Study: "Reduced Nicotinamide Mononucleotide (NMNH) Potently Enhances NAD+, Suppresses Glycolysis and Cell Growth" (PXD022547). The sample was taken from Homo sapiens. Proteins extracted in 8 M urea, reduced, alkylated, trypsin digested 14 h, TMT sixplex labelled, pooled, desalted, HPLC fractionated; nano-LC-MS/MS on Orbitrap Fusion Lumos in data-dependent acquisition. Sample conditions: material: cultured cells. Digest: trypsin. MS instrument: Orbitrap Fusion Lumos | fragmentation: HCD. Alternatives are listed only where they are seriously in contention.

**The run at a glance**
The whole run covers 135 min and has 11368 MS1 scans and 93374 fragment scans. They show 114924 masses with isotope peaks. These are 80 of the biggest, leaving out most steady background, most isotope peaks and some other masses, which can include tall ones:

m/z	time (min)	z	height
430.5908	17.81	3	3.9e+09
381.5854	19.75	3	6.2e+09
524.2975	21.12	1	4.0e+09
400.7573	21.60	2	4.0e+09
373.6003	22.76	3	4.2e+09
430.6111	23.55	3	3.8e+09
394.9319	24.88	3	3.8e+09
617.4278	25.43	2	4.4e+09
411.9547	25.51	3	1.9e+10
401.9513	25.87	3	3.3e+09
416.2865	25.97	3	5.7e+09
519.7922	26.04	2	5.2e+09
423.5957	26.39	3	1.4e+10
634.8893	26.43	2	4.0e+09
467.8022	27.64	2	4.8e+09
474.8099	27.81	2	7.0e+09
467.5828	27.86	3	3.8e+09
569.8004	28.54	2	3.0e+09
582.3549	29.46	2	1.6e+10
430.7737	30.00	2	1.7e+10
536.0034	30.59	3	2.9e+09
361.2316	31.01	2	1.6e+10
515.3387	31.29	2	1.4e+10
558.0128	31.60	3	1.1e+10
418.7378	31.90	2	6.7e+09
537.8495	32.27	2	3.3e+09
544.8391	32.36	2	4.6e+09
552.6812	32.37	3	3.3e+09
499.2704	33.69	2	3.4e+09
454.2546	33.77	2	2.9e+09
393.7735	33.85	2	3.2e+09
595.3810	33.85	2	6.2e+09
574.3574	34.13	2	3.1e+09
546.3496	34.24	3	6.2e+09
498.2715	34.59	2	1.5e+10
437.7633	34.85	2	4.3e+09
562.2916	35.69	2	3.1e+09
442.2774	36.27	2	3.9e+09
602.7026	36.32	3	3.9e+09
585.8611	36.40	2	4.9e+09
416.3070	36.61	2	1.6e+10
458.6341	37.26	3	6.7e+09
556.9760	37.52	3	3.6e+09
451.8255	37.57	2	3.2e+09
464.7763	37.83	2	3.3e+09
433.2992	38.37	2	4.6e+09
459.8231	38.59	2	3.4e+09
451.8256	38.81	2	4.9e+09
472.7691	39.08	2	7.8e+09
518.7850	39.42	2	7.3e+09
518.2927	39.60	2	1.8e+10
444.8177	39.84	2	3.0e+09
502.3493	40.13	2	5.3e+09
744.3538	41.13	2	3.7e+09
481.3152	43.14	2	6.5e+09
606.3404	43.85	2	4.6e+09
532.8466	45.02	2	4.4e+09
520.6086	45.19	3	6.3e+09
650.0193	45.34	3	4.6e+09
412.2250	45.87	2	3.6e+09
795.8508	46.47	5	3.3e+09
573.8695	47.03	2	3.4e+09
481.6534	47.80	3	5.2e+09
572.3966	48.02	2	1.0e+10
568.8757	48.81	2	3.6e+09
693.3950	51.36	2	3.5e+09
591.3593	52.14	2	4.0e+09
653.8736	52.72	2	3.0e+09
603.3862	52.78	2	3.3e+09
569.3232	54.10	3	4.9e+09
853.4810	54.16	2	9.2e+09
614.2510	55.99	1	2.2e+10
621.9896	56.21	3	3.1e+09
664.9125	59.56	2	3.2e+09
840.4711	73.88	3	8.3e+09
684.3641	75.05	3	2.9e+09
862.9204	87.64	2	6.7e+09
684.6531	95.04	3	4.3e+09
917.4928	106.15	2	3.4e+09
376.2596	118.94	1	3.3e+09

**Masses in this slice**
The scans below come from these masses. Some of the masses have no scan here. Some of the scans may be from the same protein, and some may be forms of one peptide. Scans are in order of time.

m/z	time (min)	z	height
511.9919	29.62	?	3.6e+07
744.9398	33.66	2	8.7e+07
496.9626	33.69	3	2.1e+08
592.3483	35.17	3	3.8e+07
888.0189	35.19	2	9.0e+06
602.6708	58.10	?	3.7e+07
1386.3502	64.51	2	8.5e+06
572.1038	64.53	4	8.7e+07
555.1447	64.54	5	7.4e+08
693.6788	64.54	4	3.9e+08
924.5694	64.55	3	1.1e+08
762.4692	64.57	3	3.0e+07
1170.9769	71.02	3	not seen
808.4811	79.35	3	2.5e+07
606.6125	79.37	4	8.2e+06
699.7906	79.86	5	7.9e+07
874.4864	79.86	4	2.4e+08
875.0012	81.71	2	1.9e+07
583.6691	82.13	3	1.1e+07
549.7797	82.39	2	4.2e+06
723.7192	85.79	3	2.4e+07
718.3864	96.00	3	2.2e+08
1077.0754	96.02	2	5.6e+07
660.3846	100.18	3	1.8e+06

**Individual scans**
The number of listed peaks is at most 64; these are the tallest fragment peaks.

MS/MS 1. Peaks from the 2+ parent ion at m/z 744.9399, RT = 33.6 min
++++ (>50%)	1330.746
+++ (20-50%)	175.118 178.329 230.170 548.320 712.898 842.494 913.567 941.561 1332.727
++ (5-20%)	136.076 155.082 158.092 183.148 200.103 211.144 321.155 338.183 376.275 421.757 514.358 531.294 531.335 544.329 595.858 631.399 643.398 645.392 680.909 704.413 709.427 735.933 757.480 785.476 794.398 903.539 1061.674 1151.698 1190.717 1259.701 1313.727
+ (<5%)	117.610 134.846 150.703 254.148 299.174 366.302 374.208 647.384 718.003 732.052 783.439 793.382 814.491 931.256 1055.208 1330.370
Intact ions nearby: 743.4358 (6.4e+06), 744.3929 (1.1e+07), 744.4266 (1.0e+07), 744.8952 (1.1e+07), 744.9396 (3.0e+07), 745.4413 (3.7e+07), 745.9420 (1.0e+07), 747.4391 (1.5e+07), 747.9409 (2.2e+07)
Top hit: AGAVEK[+229.1629]GVPLYR
Certainty: secure, 99%
Annotation: 136.076 = Y immonium | 158.092 = y1-NH3+ | 175.118 = y1+ | 183.148 = PL-CO internal | 200.103 = b3+ | 211.144 = PL internal | 230.170 = cleaved tag | 254.148 = GVP internal | 299.174 = b4+ | 321.155 = y2-NH3+ | 338.183 = y2+ | 374.208 = PLY internal | 421.757 = b7++ | 514.358 = K[+229.1629]GV internal | 531.294 = y4-NH3+ | 531.335 = y7++ | 544.329 = EK[+229.1629]G internal | 548.320 = y4+ | 595.858 = y8++ | 643.398 = VEK[+229.1629]G internal | 645.392 = y9++ | 647.384 = y5+ | 680.909 = y10++ | 704.413 = y6+ | 709.427 = y11++ | 735.933 = precursor-H2O++ | 757.480 = a6+ | 785.476 = b6+ | 842.494 = b7+ | 913.567 = a8+ | 941.561 = b8+ | 1061.674 = y7+ | 1151.698 = b10+ | 1190.717 = y8+

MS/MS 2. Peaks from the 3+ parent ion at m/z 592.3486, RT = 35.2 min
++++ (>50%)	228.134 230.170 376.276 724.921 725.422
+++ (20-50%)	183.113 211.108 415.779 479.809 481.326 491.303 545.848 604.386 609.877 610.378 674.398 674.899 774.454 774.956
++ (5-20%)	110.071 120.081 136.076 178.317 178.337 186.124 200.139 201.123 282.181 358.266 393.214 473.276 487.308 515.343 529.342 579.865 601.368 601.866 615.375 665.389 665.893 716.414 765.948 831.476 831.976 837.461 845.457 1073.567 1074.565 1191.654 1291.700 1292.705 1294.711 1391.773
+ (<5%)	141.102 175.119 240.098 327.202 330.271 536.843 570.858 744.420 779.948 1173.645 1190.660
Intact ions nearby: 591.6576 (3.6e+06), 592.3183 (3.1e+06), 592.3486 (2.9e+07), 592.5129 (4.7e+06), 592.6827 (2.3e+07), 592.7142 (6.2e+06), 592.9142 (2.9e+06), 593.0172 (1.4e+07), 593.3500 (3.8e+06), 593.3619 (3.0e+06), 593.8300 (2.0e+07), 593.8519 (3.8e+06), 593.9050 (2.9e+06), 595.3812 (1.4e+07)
Top hit: LNVTEQEK[+229.1629]IDK[+229.1629]
Certainty: secure, 99%
Annotation: 183.113 = VT-H2O internal | 200.139 = a2+ | 201.123 = VT internal | 211.108 = b2-NH3+ | 228.134 = b2+ | 230.170 = cleaved tag | 327.202 = b3+ | 358.266 = y1-H2O+ | 376.276 = y1+ | 481.326 = y4++ | 487.308 = EK[+229.1629] internal | 491.303 = y2+ | 536.843 = y5-H2O++ | 545.848 = y5++ | 601.368 = y6-NH3++ | 601.866 = y6-NH3++ 13C | 604.386 = y3+ | 609.877 = y6++ | 610.378 = y6++ 13C | 665.389 = y7-H2O++ | 674.398 = y7++ | 674.899 = y7++ 13C | 716.414 = y8-NH3++ | 724.921 = y8++ | 725.422 = y8++ 13C | 765.948 = y9-NH3++ | 774.454 = y9++ | 831.476 = y10++

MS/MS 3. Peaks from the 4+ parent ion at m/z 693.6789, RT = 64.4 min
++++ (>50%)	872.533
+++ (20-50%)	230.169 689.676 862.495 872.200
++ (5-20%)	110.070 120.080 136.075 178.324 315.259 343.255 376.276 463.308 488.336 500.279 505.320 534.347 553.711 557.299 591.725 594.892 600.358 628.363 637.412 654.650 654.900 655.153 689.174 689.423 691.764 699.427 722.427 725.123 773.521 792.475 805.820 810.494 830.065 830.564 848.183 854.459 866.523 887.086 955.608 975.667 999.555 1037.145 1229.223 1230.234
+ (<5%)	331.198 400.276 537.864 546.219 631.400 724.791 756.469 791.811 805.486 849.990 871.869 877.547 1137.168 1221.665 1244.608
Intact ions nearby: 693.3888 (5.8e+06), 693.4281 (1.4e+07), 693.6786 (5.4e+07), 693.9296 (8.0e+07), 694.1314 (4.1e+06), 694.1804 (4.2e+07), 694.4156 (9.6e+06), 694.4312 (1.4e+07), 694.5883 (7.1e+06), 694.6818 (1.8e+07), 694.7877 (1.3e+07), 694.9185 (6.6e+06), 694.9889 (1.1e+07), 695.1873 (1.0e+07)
Top hit: [+229.1629]-IGAEVYHNLK[+229.1629]NVIK[+229.1629]EK[+229.1629]
Certainty: secure, 99%
Annotation: 110.070 = H immonium | 136.075 = Y immonium | 230.169 = cleaved tag | 315.259 = a1+ | 343.255 = b1+ | 376.276 = y1+ | 400.276 = b2+ | 488.336 = y4++ | 500.279 = b7++ | 505.320 = y2+ | 537.864 = y5++ | 553.711 = y8+++ | 557.299 = b8++ | 591.725 = y9+++ | 594.892 = y6++ | 600.358 = b4+ | 637.412 = y10+++ | 689.174 = precursor-H2O++++ | 689.423 = precursor-NH3++++ | 689.676 = precursor-NH3++++ 13C | 691.764 = y11+++ | 699.427 = b5+ | 724.791 = y12+++ | 725.123 = y12+++ 13C | 756.469 = b14+++ | 773.521 = y7++ | 792.475 = b10++ | 810.494 = y15+++ | 830.065 = y8++ | 830.564 = y8++ 13C | 862.495 = b6+ | 887.086 = y9++ | 955.608 = y10++ | 975.667 = y4+ | 999.555 = b7+ | 1037.145 = y11++

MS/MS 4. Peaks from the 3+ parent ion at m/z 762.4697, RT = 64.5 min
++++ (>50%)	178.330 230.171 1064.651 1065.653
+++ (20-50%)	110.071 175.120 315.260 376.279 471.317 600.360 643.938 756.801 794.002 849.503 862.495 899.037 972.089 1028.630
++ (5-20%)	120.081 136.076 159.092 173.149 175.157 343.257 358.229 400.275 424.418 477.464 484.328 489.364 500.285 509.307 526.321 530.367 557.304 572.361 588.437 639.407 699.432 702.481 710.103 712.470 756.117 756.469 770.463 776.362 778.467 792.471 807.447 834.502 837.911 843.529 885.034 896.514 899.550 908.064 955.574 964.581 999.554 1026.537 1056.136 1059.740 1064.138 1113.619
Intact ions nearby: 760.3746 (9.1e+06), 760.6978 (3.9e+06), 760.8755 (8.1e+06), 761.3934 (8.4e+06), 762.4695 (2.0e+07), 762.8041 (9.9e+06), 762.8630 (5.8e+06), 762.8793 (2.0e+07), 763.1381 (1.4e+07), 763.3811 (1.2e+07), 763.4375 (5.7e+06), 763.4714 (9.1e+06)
Compared with scan 3, this peptide measures about 486.30 Da lighter. The peaks in common include that scan's b4+, b5+, b6+, b7+, b7++, b8++, b10++ and y1+. Moved by the same mass, divided by the ion's charge: scan 3's y4+ to 489.364 (y2+ here), y7++ to 530.367 (y5++ here), y9++ to 643.938 (y7++ here), y10++ to 712.470 (y8++ here), y11++ to 794.002 (y9++ here).
Top hit: [+229.1629]-IGAEVYHNLK[+229.1629]NVIK[+229.1629]
Certainty: secure, 99%
Annotation: 110.071 = H immonium | 136.076 = Y immonium | 230.171 = cleaved tag | 315.260 = a1+ | 343.257 = b1+ | 376.279 = y1+ | 400.275 = b2+ | 471.317 = b3+ | 489.364 = y2+ | 500.285 = b7++ | 530.367 = y5++ | 557.304 = b8++ | 588.437 = y3+ | 600.360 = b4+ | 643.938 = y7++ | 699.432 = b5+ | 702.481 = y4+ | 712.470 = y8++ | 756.469 = precursor-H2O+++ | 756.801 = precursor-NH3+++ | 792.471 = b10++ | 794.002 = y9++ | 834.502 = a6+ | 843.529 = y10++ | 849.503 = b11++ | 862.495 = b6+ | 899.037 = b12++ | 899.550 = y11-NH3++ | 908.064 = y11++ | 955.574 = b13++ | 972.089 = y13++ | 999.554 = b7+ | 1059.740 = y5+

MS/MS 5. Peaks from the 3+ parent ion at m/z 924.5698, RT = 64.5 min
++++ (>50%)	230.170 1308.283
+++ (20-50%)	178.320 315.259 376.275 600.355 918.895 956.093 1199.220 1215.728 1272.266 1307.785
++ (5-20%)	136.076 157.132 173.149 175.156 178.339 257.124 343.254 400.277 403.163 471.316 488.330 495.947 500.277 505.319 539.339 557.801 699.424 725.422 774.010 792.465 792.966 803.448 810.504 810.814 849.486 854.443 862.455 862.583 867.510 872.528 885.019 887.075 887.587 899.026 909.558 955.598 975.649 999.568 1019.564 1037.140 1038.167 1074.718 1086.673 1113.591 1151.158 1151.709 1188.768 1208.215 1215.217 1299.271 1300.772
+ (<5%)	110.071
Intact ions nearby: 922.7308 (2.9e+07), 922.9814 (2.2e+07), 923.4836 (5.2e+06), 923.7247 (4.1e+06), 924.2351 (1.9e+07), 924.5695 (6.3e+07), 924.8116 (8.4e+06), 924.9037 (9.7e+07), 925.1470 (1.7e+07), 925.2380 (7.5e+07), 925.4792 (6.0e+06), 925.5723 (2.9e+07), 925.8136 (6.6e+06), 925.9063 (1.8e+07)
The same neutral mass as scan 3, in a different charge state and at about the same time. Recurring here: scan 3's b10++, y1+, y2+, y4+, y4++, y9++, y10++ and y11++.
Top hit: [+229.1629]-IGAEVYHNLK[+229.1629]NVIK[+229.1629]EK[+229.1629]
Certainty: secure, 99%
Annotation: 110.071 = H immonium | 136.076 = Y immonium | 230.170 = cleaved tag | 315.259 = a1+ | 343.254 = b1+ | 376.275 = y1+ | 400.277 = b2+ | 471.316 = b3+ | 488.330 = y4++ | 500.277 = b7++ | 505.319 = y2+ | 600.355 = b4+ | 699.424 = b5+ | 792.465 = b10++ | 792.966 = b10++ 13C | 849.486 = b11++ | 862.583 = y3+ | 887.075 = y9++ | 899.026 = b12++ | 918.895 = precursor-NH3+++ | 955.598 = y10++ | 956.093 = y10++ 13C | 975.649 = y4+ | 1037.140 = y11++ | 1074.718 = y5+ | 1086.673 = y12++ | 1113.591 = b8+ | 1188.768 = y6+ | 1215.217 = y15++ | 1215.728 = y15++ 13C

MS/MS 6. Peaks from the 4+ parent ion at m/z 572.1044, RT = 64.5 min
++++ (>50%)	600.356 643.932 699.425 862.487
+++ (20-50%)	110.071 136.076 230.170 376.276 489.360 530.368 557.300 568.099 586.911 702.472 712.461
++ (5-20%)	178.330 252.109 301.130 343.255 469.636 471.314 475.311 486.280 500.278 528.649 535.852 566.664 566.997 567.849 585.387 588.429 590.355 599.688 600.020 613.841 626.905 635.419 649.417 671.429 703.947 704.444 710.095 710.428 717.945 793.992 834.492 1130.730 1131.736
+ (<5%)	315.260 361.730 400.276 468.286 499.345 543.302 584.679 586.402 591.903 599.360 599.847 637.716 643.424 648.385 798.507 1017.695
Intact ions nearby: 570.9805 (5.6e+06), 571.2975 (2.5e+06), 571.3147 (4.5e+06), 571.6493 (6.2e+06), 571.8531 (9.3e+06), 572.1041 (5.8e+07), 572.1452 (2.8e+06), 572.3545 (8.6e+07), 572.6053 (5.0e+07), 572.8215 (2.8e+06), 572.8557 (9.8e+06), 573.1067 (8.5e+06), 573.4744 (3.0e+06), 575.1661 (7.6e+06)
Same neutral mass as scan 4, at another charge and at about the same time. The peaks in common include that scan's y1+, y2+, y3+, y4+, y5++, y7++, y8++ and y9++.
Top hit: [+229.1629]-IGAEVYHNLK[+229.1629]NVIK[+229.1629]
Certainty: secure, 99%
Annotation: 110.071 = H immonium | 136.076 = Y immonium | 230.170 = cleaved tag | 252.109 = HN internal | 301.130 = YH internal | 315.260 = a1+ | 343.255 = b1+ | 376.276 = y1+ | 400.276 = b2+ | 471.314 = b3+ | 475.311 = y8+++ | 489.360 = y2+ | 500.278 = b7++ | 528.649 = b10+++ | 530.368 = y5++ | 557.300 = b8++ | 566.664 = b11+++ | 566.997 = b11+++ 13C | 567.849 = precursor-NH3++++ | 568.099 = precursor-NH3++++ 13C | 586.911 = y6++ | 588.429 = y3+ | 599.688 = b12+++ | 600.020 = b12+++ 13C | 600.356 = b4+ | 613.841 = b9++ | 635.419 = y7-NH3++ | 643.932 = y7++ | 648.385 = y13+++ | 671.429 = a5+ | 699.425 = b5+ | 702.472 = y4+ | 703.947 = y8-NH3++ | 704.444 = y8-NH3++ 13C | 712.461 = y8++ | 793.992 = y9++ | 834.492 = a6+ | 862.487 = b6+

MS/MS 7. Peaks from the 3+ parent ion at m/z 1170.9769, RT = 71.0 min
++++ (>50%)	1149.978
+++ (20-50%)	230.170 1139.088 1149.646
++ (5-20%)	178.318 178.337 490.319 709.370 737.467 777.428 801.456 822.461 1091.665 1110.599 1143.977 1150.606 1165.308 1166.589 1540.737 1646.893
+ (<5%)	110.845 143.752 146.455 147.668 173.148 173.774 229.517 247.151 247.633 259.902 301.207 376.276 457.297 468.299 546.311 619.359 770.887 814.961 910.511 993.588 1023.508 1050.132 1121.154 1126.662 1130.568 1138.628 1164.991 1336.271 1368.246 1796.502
Top hit: [+229.1629]-LNVTEQEK[+229.1629]IDK[+229.1629]LM[+15.9949]IEMDGTENK[+229.1629]
Certainty: favoured, 75%
Lower-ranked matches: [+229.1629]-LNVTEQEK[+229.1629]IDK[+229.1629]LMIEM[+15.9949]DGTENK[+229.1629] - outside chance, 15%
Annotation (best match): 230.170 = cleaved tag | 376.276 = y1+ | 457.297 = b2+ | 490.319 = y2+ | 619.359 = y3+ | 777.428 = y5+ | 814.961 = b10++ | 993.588 = b11++ | 1023.508 = y7+ | 1050.132 = b12++ | 1149.646 = precursor-CH4SO+++ | 1149.978 = precursor-CH4SO+++ 13C | 1164.991 = precursor-H2O+++ | 1165.308 = precursor-NH3+++

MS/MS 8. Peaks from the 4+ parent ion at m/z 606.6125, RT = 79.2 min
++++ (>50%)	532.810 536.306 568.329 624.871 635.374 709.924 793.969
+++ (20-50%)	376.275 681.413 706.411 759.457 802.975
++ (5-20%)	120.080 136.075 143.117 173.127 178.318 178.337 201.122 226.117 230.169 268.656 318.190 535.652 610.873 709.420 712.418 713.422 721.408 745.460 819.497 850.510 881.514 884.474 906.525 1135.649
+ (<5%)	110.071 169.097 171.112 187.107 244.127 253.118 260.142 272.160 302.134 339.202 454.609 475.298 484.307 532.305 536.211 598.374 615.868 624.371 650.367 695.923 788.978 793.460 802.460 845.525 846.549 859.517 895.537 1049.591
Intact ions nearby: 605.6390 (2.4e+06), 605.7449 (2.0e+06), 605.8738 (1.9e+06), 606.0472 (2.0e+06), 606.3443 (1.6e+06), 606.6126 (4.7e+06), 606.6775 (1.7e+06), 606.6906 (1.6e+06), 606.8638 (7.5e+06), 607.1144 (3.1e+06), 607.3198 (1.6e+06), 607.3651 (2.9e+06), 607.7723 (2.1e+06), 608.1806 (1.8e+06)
Top hit: [+229.1629]-SK[+229.1629]FGAN[+0.9840]AILGVSLAVC[+57.0215]K[+229.1629]
Certainty: secure, 98%
Annotation: 120.080 = F immonium | 143.117 = LG-CO internal | 169.097 = VS-H2O internal | 171.112 = LG internal | 173.127 = SL-CO internal | 187.107 = VS internal | 201.122 = SL internal | 226.117 = GVS-H2O internal | 230.169 = cleaved tag | 244.127 = GVS internal | 260.142 = y2-NH3++ | 268.656 = y2++ | 272.160 = SLA internal | 318.190 = y3++ | 376.275 = y1+ | 475.298 = b5++ | 532.810 = b6++ | 536.306 = y2+ | 568.329 = b7++ | 615.868 = b8-H2O++ | 624.871 = b8++ | 635.374 = y3+ | 681.413 = b9++ | 706.411 = y4+ | 709.924 = b10++ | 759.457 = b11++ | 793.969 = b12-H2O++ | 802.975 = b12++ | 819.497 = y5+ | 850.510 = b13-H2O++ | 859.517 = b13++ | 906.525 = y6+ | 1135.649 = b7+

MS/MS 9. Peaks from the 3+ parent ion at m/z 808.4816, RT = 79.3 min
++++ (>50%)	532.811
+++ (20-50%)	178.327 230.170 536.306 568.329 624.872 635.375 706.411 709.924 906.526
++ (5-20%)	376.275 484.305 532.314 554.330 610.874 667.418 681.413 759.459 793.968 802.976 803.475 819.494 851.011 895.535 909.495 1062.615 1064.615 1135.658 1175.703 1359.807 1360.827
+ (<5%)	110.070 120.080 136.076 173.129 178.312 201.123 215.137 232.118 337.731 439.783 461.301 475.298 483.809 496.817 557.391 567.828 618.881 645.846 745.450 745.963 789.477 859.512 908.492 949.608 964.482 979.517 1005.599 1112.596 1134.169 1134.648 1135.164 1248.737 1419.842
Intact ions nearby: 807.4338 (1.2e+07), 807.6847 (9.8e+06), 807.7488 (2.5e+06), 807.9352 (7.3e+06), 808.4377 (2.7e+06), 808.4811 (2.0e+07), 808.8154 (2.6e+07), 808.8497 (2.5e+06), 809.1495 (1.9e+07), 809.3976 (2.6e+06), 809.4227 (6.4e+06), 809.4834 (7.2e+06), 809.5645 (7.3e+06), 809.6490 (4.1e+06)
The same neutral mass as scan 8, in a different charge state and at about the same time. Recurring here: that scan's b12++, b13++, y1+, y2+, y3+, y4+, y5+ and y6+.
Top hit: [+229.1629]-SK[+229.1629]FGAN[+0.9840]AILGVSLAVC[+57.0215]K[+229.1629]
Certainty: secure, 99%
Annotation: 120.080 = F immonium | 173.129 = SL-CO internal | 201.123 = SL internal | 230.170 = cleaved tag | 337.731 = b2++ | 376.275 = y1+ | 439.783 = b4++ | 475.298 = b5++ | 532.811 = b6++ | 536.306 = y2+ | 568.329 = b7++ | 624.872 = b8++ | 635.375 = y3+ | 681.413 = b9++ | 706.411 = y4+ | 709.924 = b10++ | 759.459 = b11++ | 793.968 = b12-H2O++ | 802.976 = b12++ | 803.475 = b12++ 13C | 819.494 = y5+ | 851.011 = b13-NH3++ | 859.512 = b13++ | 906.526 = y6+ | 1005.599 = y7+ | 1062.615 = y8+ | 1064.615 = b6+ | 1135.658 = b7+ | 1175.703 = y9+ | 1248.737 = b8+

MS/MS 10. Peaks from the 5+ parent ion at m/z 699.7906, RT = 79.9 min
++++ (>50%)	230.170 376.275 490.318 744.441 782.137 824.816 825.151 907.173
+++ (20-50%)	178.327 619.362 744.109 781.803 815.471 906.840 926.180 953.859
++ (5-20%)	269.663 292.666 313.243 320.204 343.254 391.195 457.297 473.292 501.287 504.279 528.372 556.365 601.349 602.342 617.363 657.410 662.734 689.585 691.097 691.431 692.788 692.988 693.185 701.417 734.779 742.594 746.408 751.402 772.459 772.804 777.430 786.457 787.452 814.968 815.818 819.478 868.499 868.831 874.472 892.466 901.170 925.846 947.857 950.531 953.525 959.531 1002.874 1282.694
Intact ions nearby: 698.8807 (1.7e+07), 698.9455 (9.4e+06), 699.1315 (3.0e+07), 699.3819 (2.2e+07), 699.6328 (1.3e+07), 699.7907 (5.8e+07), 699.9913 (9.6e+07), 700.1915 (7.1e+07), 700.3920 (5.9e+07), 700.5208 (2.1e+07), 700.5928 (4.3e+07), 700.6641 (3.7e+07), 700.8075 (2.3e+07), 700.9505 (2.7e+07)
Top hit: [+229.1629]-LNVTEQEK[+229.1629]IDK[+229.1629]LMIEMDGTENK[+229.1629]
Certainty: secure, 99%
Annotation: 230.170 = cleaved tag | 343.254 = b1+ | 376.275 = y1+ | 457.297 = b2+ | 473.292 = y2-NH3+ | 490.318 = y2+ | 528.372 = a3+ | 556.365 = b3+ | 601.349 = y3-H2O+ | 619.362 = y3+ | 657.410 = b4+ | 662.734 = b11+++ | 744.109 = b13+++ | 744.441 = b13+++ 13C | 777.430 = y5+ | 781.803 = b14+++ | 782.137 = b14+++ 13C | 786.457 = b5+ | 814.968 = b10++ | 815.471 = b10++ 13C | 824.816 = b15+++ | 825.151 = b15+++ 13C | 868.499 = b16+++ | 868.831 = b16+++ 13C | 892.466 = y6+ | 906.840 = b17+++ | 907.173 = b17+++ 13C | 925.846 = b18+++ | 926.180 = b18+++ 13C | 959.531 = b19+++ | 1282.694 = y16-NH3++

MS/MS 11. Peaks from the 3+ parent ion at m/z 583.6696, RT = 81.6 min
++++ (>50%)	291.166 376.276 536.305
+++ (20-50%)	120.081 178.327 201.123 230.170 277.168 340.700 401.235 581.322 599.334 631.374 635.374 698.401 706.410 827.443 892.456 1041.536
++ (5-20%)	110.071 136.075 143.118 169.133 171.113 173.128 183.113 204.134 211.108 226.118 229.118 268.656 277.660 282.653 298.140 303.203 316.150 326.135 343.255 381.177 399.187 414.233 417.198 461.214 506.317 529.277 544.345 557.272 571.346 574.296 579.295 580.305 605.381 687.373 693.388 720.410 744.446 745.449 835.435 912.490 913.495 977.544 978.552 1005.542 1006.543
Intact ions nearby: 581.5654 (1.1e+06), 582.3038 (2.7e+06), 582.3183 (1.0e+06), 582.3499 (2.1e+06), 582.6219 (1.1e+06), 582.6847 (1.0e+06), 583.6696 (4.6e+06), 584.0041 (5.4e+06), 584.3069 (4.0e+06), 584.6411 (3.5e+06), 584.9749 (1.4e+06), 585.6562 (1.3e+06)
Against scan 8, this peptide measures about 674.43 Da lighter. The peaks in common include that scan's y1+, y2+, y2++, y3+ and y4+. Shifted by that mass: scan 8's b7+ to 461.214 (b5+ here).
Top hit: FGANAILGVSLAVC[+57.0215]K[+229.1629]
Certainty: secure, 99%
Annotation: 120.081 = F immonium | 230.170 = cleaved tag | 268.656 = y2++ | 376.276 = y1+ | 461.214 = b5+ | 536.305 = y2+ | 557.272 = b6-NH3+ | 574.296 = b6+ | 635.374 = y3+ | 687.373 = b7+ | 706.410 = y4+ | 912.490 = b10-H2O+ | 913.495 = b10-H2O+ 13C

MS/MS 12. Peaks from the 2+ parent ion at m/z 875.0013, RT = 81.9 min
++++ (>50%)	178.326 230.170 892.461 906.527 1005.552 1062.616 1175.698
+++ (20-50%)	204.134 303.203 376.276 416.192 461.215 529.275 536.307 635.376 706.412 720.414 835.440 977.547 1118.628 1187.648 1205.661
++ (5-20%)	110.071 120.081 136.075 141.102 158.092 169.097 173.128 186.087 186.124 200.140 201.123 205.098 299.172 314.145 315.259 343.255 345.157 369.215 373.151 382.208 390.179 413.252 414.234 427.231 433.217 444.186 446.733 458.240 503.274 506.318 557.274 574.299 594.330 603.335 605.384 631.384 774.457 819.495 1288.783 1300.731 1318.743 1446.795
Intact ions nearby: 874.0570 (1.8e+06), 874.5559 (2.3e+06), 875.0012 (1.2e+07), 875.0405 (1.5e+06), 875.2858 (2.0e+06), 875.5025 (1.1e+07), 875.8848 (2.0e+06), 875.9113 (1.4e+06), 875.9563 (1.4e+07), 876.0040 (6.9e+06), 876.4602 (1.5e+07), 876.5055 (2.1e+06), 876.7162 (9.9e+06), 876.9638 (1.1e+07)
Same neutral mass as scan 11, in a different charge state and at about the same time. Shared peaks include scan 11's b5+, b6+, y1+, y2+, y3+ and y4+.
Top hit: FGANAILGVSLAVC[+57.0215]K[+229.1629]
Certainty: secure, 99%
Annotation: 120.081 = F immonium | 205.098 = b2+ | 230.170 = cleaved tag | 299.172 = NAI internal | 314.145 = GANA internal | 373.151 = b4-NH3+ | 376.276 = y1+ | 390.179 = b4+ | 433.217 = a5+ | 444.186 = b5-NH3+ | 461.215 = b5+ | 536.307 = y2+ | 557.274 = b6-NH3+ | 574.299 = b6+ | 635.376 = y3+ | 706.412 = y4+ | 819.495 = y5+ | 906.527 = y6+ | 1062.616 = y8+ | 1175.698 = y9+ | 1288.783 = y10+

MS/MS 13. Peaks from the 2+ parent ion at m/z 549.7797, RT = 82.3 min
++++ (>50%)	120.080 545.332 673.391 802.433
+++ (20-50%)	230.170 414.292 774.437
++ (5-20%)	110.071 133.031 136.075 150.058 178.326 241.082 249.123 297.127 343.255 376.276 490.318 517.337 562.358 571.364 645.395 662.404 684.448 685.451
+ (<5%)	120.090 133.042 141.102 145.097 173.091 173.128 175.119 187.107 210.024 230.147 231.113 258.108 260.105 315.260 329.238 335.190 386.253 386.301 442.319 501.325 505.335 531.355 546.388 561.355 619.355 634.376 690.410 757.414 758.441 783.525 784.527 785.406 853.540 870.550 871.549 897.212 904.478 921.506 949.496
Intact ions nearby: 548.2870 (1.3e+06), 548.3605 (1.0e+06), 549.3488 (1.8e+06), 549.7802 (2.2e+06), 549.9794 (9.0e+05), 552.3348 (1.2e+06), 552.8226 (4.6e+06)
Top hit: [+229.1629]-LAMQEFM
Certainty: secure, 98%
Annotation: 120.080 = F immonium | 150.058 = y1+ | 230.170 = cleaved tag | 258.108 = QE internal | 260.105 = MQ internal | 297.127 = y2+ | 315.260 = a1+ | 343.255 = b1+ | 386.301 = a2+ | 414.292 = b2+ | 517.337 = a3+ | 545.332 = b3+ | 645.395 = a4+ | 673.391 = b4+ | 774.437 = a5+ | 785.406 = b5-NH3+ | 802.433 = b5+ | 921.506 = a6+ | 949.496 = b6+

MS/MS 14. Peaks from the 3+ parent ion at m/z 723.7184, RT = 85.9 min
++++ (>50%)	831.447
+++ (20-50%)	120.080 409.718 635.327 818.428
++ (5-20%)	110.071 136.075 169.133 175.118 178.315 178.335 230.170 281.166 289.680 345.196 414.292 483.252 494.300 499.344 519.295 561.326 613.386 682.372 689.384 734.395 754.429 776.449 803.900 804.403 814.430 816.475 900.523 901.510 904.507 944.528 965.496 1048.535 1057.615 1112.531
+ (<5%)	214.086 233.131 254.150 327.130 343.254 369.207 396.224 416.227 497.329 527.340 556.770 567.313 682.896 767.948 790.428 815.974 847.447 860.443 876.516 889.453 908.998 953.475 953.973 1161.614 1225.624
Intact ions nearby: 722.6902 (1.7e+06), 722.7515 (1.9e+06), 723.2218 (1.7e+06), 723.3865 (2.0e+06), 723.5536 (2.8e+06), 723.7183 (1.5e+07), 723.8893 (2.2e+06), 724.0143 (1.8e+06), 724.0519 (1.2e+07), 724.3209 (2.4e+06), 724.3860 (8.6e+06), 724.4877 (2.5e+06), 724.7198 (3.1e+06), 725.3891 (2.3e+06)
Top hit: [+229.1629]-LAM[+15.9949]QEFM[+15.9949]ILPVGAANFR
Certainty: secure, 99%
Annotation: 120.080 = F immonium | 175.118 = y1+ | 230.170 = cleaved tag | 254.150 = PVG internal | 343.254 = b1+ | 396.224 = PVGAA internal | 414.292 = b2+ | 416.227 = y8++ | 497.329 = b3-CH4SO+ | 561.326 = b3+ | 635.327 = y6+ | 689.384 = b4+ | 734.395 = y7+ | 754.429 = b5-CH4SO+ | 790.428 = a5+ | 818.428 = b5+ | 831.447 = y8+ | 944.528 = y9+ | 965.496 = b6+ | 1048.535 = b7-CH4SO+ | 1057.615 = y10+ | 1112.531 = b7+ | 1161.614 = b8-CH4SO+ | 1225.624 = b8+

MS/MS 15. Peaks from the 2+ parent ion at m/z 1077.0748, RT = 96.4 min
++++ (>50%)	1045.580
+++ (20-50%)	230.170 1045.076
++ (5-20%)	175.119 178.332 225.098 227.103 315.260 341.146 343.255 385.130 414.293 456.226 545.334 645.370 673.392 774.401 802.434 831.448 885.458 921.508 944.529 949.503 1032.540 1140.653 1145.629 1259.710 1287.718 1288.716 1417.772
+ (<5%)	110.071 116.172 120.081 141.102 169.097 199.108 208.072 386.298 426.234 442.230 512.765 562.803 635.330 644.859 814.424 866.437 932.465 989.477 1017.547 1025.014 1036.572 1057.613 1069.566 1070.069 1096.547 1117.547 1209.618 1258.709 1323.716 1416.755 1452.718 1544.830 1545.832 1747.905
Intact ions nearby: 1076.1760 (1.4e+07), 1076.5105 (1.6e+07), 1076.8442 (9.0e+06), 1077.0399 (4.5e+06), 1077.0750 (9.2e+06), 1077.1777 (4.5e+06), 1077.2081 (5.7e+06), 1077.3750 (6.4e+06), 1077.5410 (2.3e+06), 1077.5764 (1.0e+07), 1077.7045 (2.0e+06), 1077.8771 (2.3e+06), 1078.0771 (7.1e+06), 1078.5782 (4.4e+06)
Against scan 14, the neutral mass is about 16.00 Da lighter. Recurring here: scan 14's b1+, b2+, y1+, y6+, y8+, y9+ and y10+. Moved by the same mass: that scan's b3+ to 545.334, b4+ to 673.392, b5+ to 802.434, b6+ to 949.503, b7+ to 1096.547.
Top hit: [+229.1629]-LAMQEFM[+15.9949]ILPVGAANFR
Certainty: secure, 99%
Annotation: 120.081 = F immonium | 175.119 = y1+ | 230.170 = cleaved tag | 315.260 = a1+ | 343.255 = b1+ | 386.298 = a2+ | 414.293 = b2+ | 545.334 = b3+ | 635.330 = y6+ | 673.392 = b4+ | 802.434 = b5+ | 814.424 = y8-NH3+ | 831.448 = y8+ | 921.508 = a6+ | 932.465 = b6-NH3+ | 944.529 = y9+ | 949.503 = b6+ | 1032.540 = b7-CH4SO+ | 1045.076 = precursor-CH4SO++ | 1057.613 = y10+ | 1096.547 = b7+ | 1140.653 = y11-CH4SO+ | 1145.629 = b8-CH4SO+ | 1209.618 = b8+ | 1258.709 = b9-CH4SO+ | 1259.710 = b9-CH4SO+ 13C | 1287.718 = y12-CH4SO+ | 1288.716 = y12-CH4SO+ 13C | 1544.830 = y14-CH4SO+ | 1545.832 = y14-CH4SO+ 13C

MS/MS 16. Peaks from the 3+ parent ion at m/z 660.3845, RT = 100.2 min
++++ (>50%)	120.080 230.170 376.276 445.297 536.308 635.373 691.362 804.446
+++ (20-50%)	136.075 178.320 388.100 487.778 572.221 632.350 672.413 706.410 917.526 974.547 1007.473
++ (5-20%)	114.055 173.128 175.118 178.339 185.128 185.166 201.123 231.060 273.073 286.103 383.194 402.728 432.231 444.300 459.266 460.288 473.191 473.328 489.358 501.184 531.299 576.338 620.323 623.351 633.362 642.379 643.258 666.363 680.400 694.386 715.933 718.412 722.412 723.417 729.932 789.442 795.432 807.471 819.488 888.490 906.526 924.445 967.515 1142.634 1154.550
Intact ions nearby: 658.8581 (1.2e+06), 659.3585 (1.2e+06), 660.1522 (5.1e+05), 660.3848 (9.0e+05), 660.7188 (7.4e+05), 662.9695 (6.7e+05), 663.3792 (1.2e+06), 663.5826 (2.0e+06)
Relative to scan 12, the neutral mass is about 230.14 Da heavier. Shared peaks include that scan's y1+, y2+, y3+, y4+, y5+ and y6+. Shifted by that mass: scan 12's b4+ to 620.323, b5+ to 691.362, b6+ to 804.446.
Top hit: [+229.1629]-FGAN[+0.9840]AILGVSLAVC[+57.0215]K[+229.1629]
Certainty: probable, 95%
Annotation: 120.080 = F immonium | 230.170 = cleaved tag | 376.276 = y1+ | 536.308 = y2+ | 620.323 = b4+ | 635.373 = y3+ | 691.362 = b5+ | 706.410 = y4+ | 804.446 = b6+ | 819.488 = y5+ | 906.526 = y6+ | 917.526 = b7+ | 974.547 = b8+ | 1142.634 = b10-H2O+

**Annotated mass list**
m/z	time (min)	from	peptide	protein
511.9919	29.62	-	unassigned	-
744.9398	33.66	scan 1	AGAVEK[+229.1629]GVPLYR	ENO1
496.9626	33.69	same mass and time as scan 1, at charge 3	AGAVEK[+229.1629]GVPLYR	ENO1
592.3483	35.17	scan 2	LNVTEQEK[+229.1629]IDK[+229.1629]	ENO1
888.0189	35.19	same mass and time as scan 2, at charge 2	LNVTEQEK[+229.1629]IDK[+229.1629]	ENO1
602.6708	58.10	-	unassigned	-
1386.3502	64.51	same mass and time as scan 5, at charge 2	[+229.1629]-IGAEVYHNLK[+229.1629]NVIK[+229.1629]EK[+229.1629]	ENO1
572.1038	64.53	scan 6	[+229.1629]-IGAEVYHNLK[+229.1629]NVIK[+229.1629]	ENO1
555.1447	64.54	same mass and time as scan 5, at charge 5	[+229.1629]-IGAEVYHNLK[+229.1629]NVIK[+229.1629]EK[+229.1629]	ENO1
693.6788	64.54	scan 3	[+229.1629]-IGAEVYHNLK[+229.1629]NVIK[+229.1629]EK[+229.1629]	ENO1
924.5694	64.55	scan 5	[+229.1629]-IGAEVYHNLK[+229.1629]NVIK[+229.1629]EK[+229.1629]	ENO1
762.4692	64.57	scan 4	[+229.1629]-IGAEVYHNLK[+229.1629]NVIK[+229.1629]	ENO1
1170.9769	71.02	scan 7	[+229.1629]-LNVTEQEK[+229.1629]IDK[+229.1629]LM[+15.9949]IEMDGTENK[+229.1629] (site uncertain)	ENO1
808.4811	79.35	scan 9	[+229.1629]-SK[+229.1629]FGAN[+0.9840]AILGVSLAVC[+57.0215]K[+229.1629]	ENO1 (or a close relative)
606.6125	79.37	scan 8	[+229.1629]-SK[+229.1629]FGAN[+0.9840]AILGVSLAVC[+57.0215]K[+229.1629]	ENO1 (or a close relative)
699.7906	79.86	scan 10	[+229.1629]-LNVTEQEK[+229.1629]IDK[+229.1629]LMIEMDGTENK[+229.1629]	ENO1
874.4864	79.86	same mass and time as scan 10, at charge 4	[+229.1629]-LNVTEQEK[+229.1629]IDK[+229.1629]LMIEMDGTENK[+229.1629]	ENO1
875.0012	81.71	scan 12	FGANAILGVSLAVC[+57.0215]K[+229.1629]	ENO1 (or a close relative)
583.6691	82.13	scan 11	FGANAILGVSLAVC[+57.0215]K[+229.1629]	ENO1 (or a close relative)
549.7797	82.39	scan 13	[+229.1629]-LAMQEFM	ENO1 (or a close relative)
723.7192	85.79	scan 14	[+229.1629]-LAM[+15.9949]QEFM[+15.9949]ILPVGAANFR	ENO1
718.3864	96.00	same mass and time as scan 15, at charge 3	[+229.1629]-LAMQEFM[+15.9949]ILPVGAANFR	ENO1
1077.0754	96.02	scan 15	[+229.1629]-LAMQEFM[+15.9949]ILPVGAANFR	ENO1
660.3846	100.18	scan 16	[+229.1629]-FGAN[+0.9840]AILGVSLAVC[+57.0215]K[+229.1629]	ENO1 (or a close relative)

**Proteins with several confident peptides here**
- Scans 1, 2, 3, 4, 5, 6, 7, 8, 9, 10, 11, 12, 13, 14, 15 and 16: 9 peptides of Alpha-enolase (ENO1, P06733). These scans cover residues 82-132, 163-179 and 184-199 of its 434 residues. 3 of the peptides could also come from a close relative.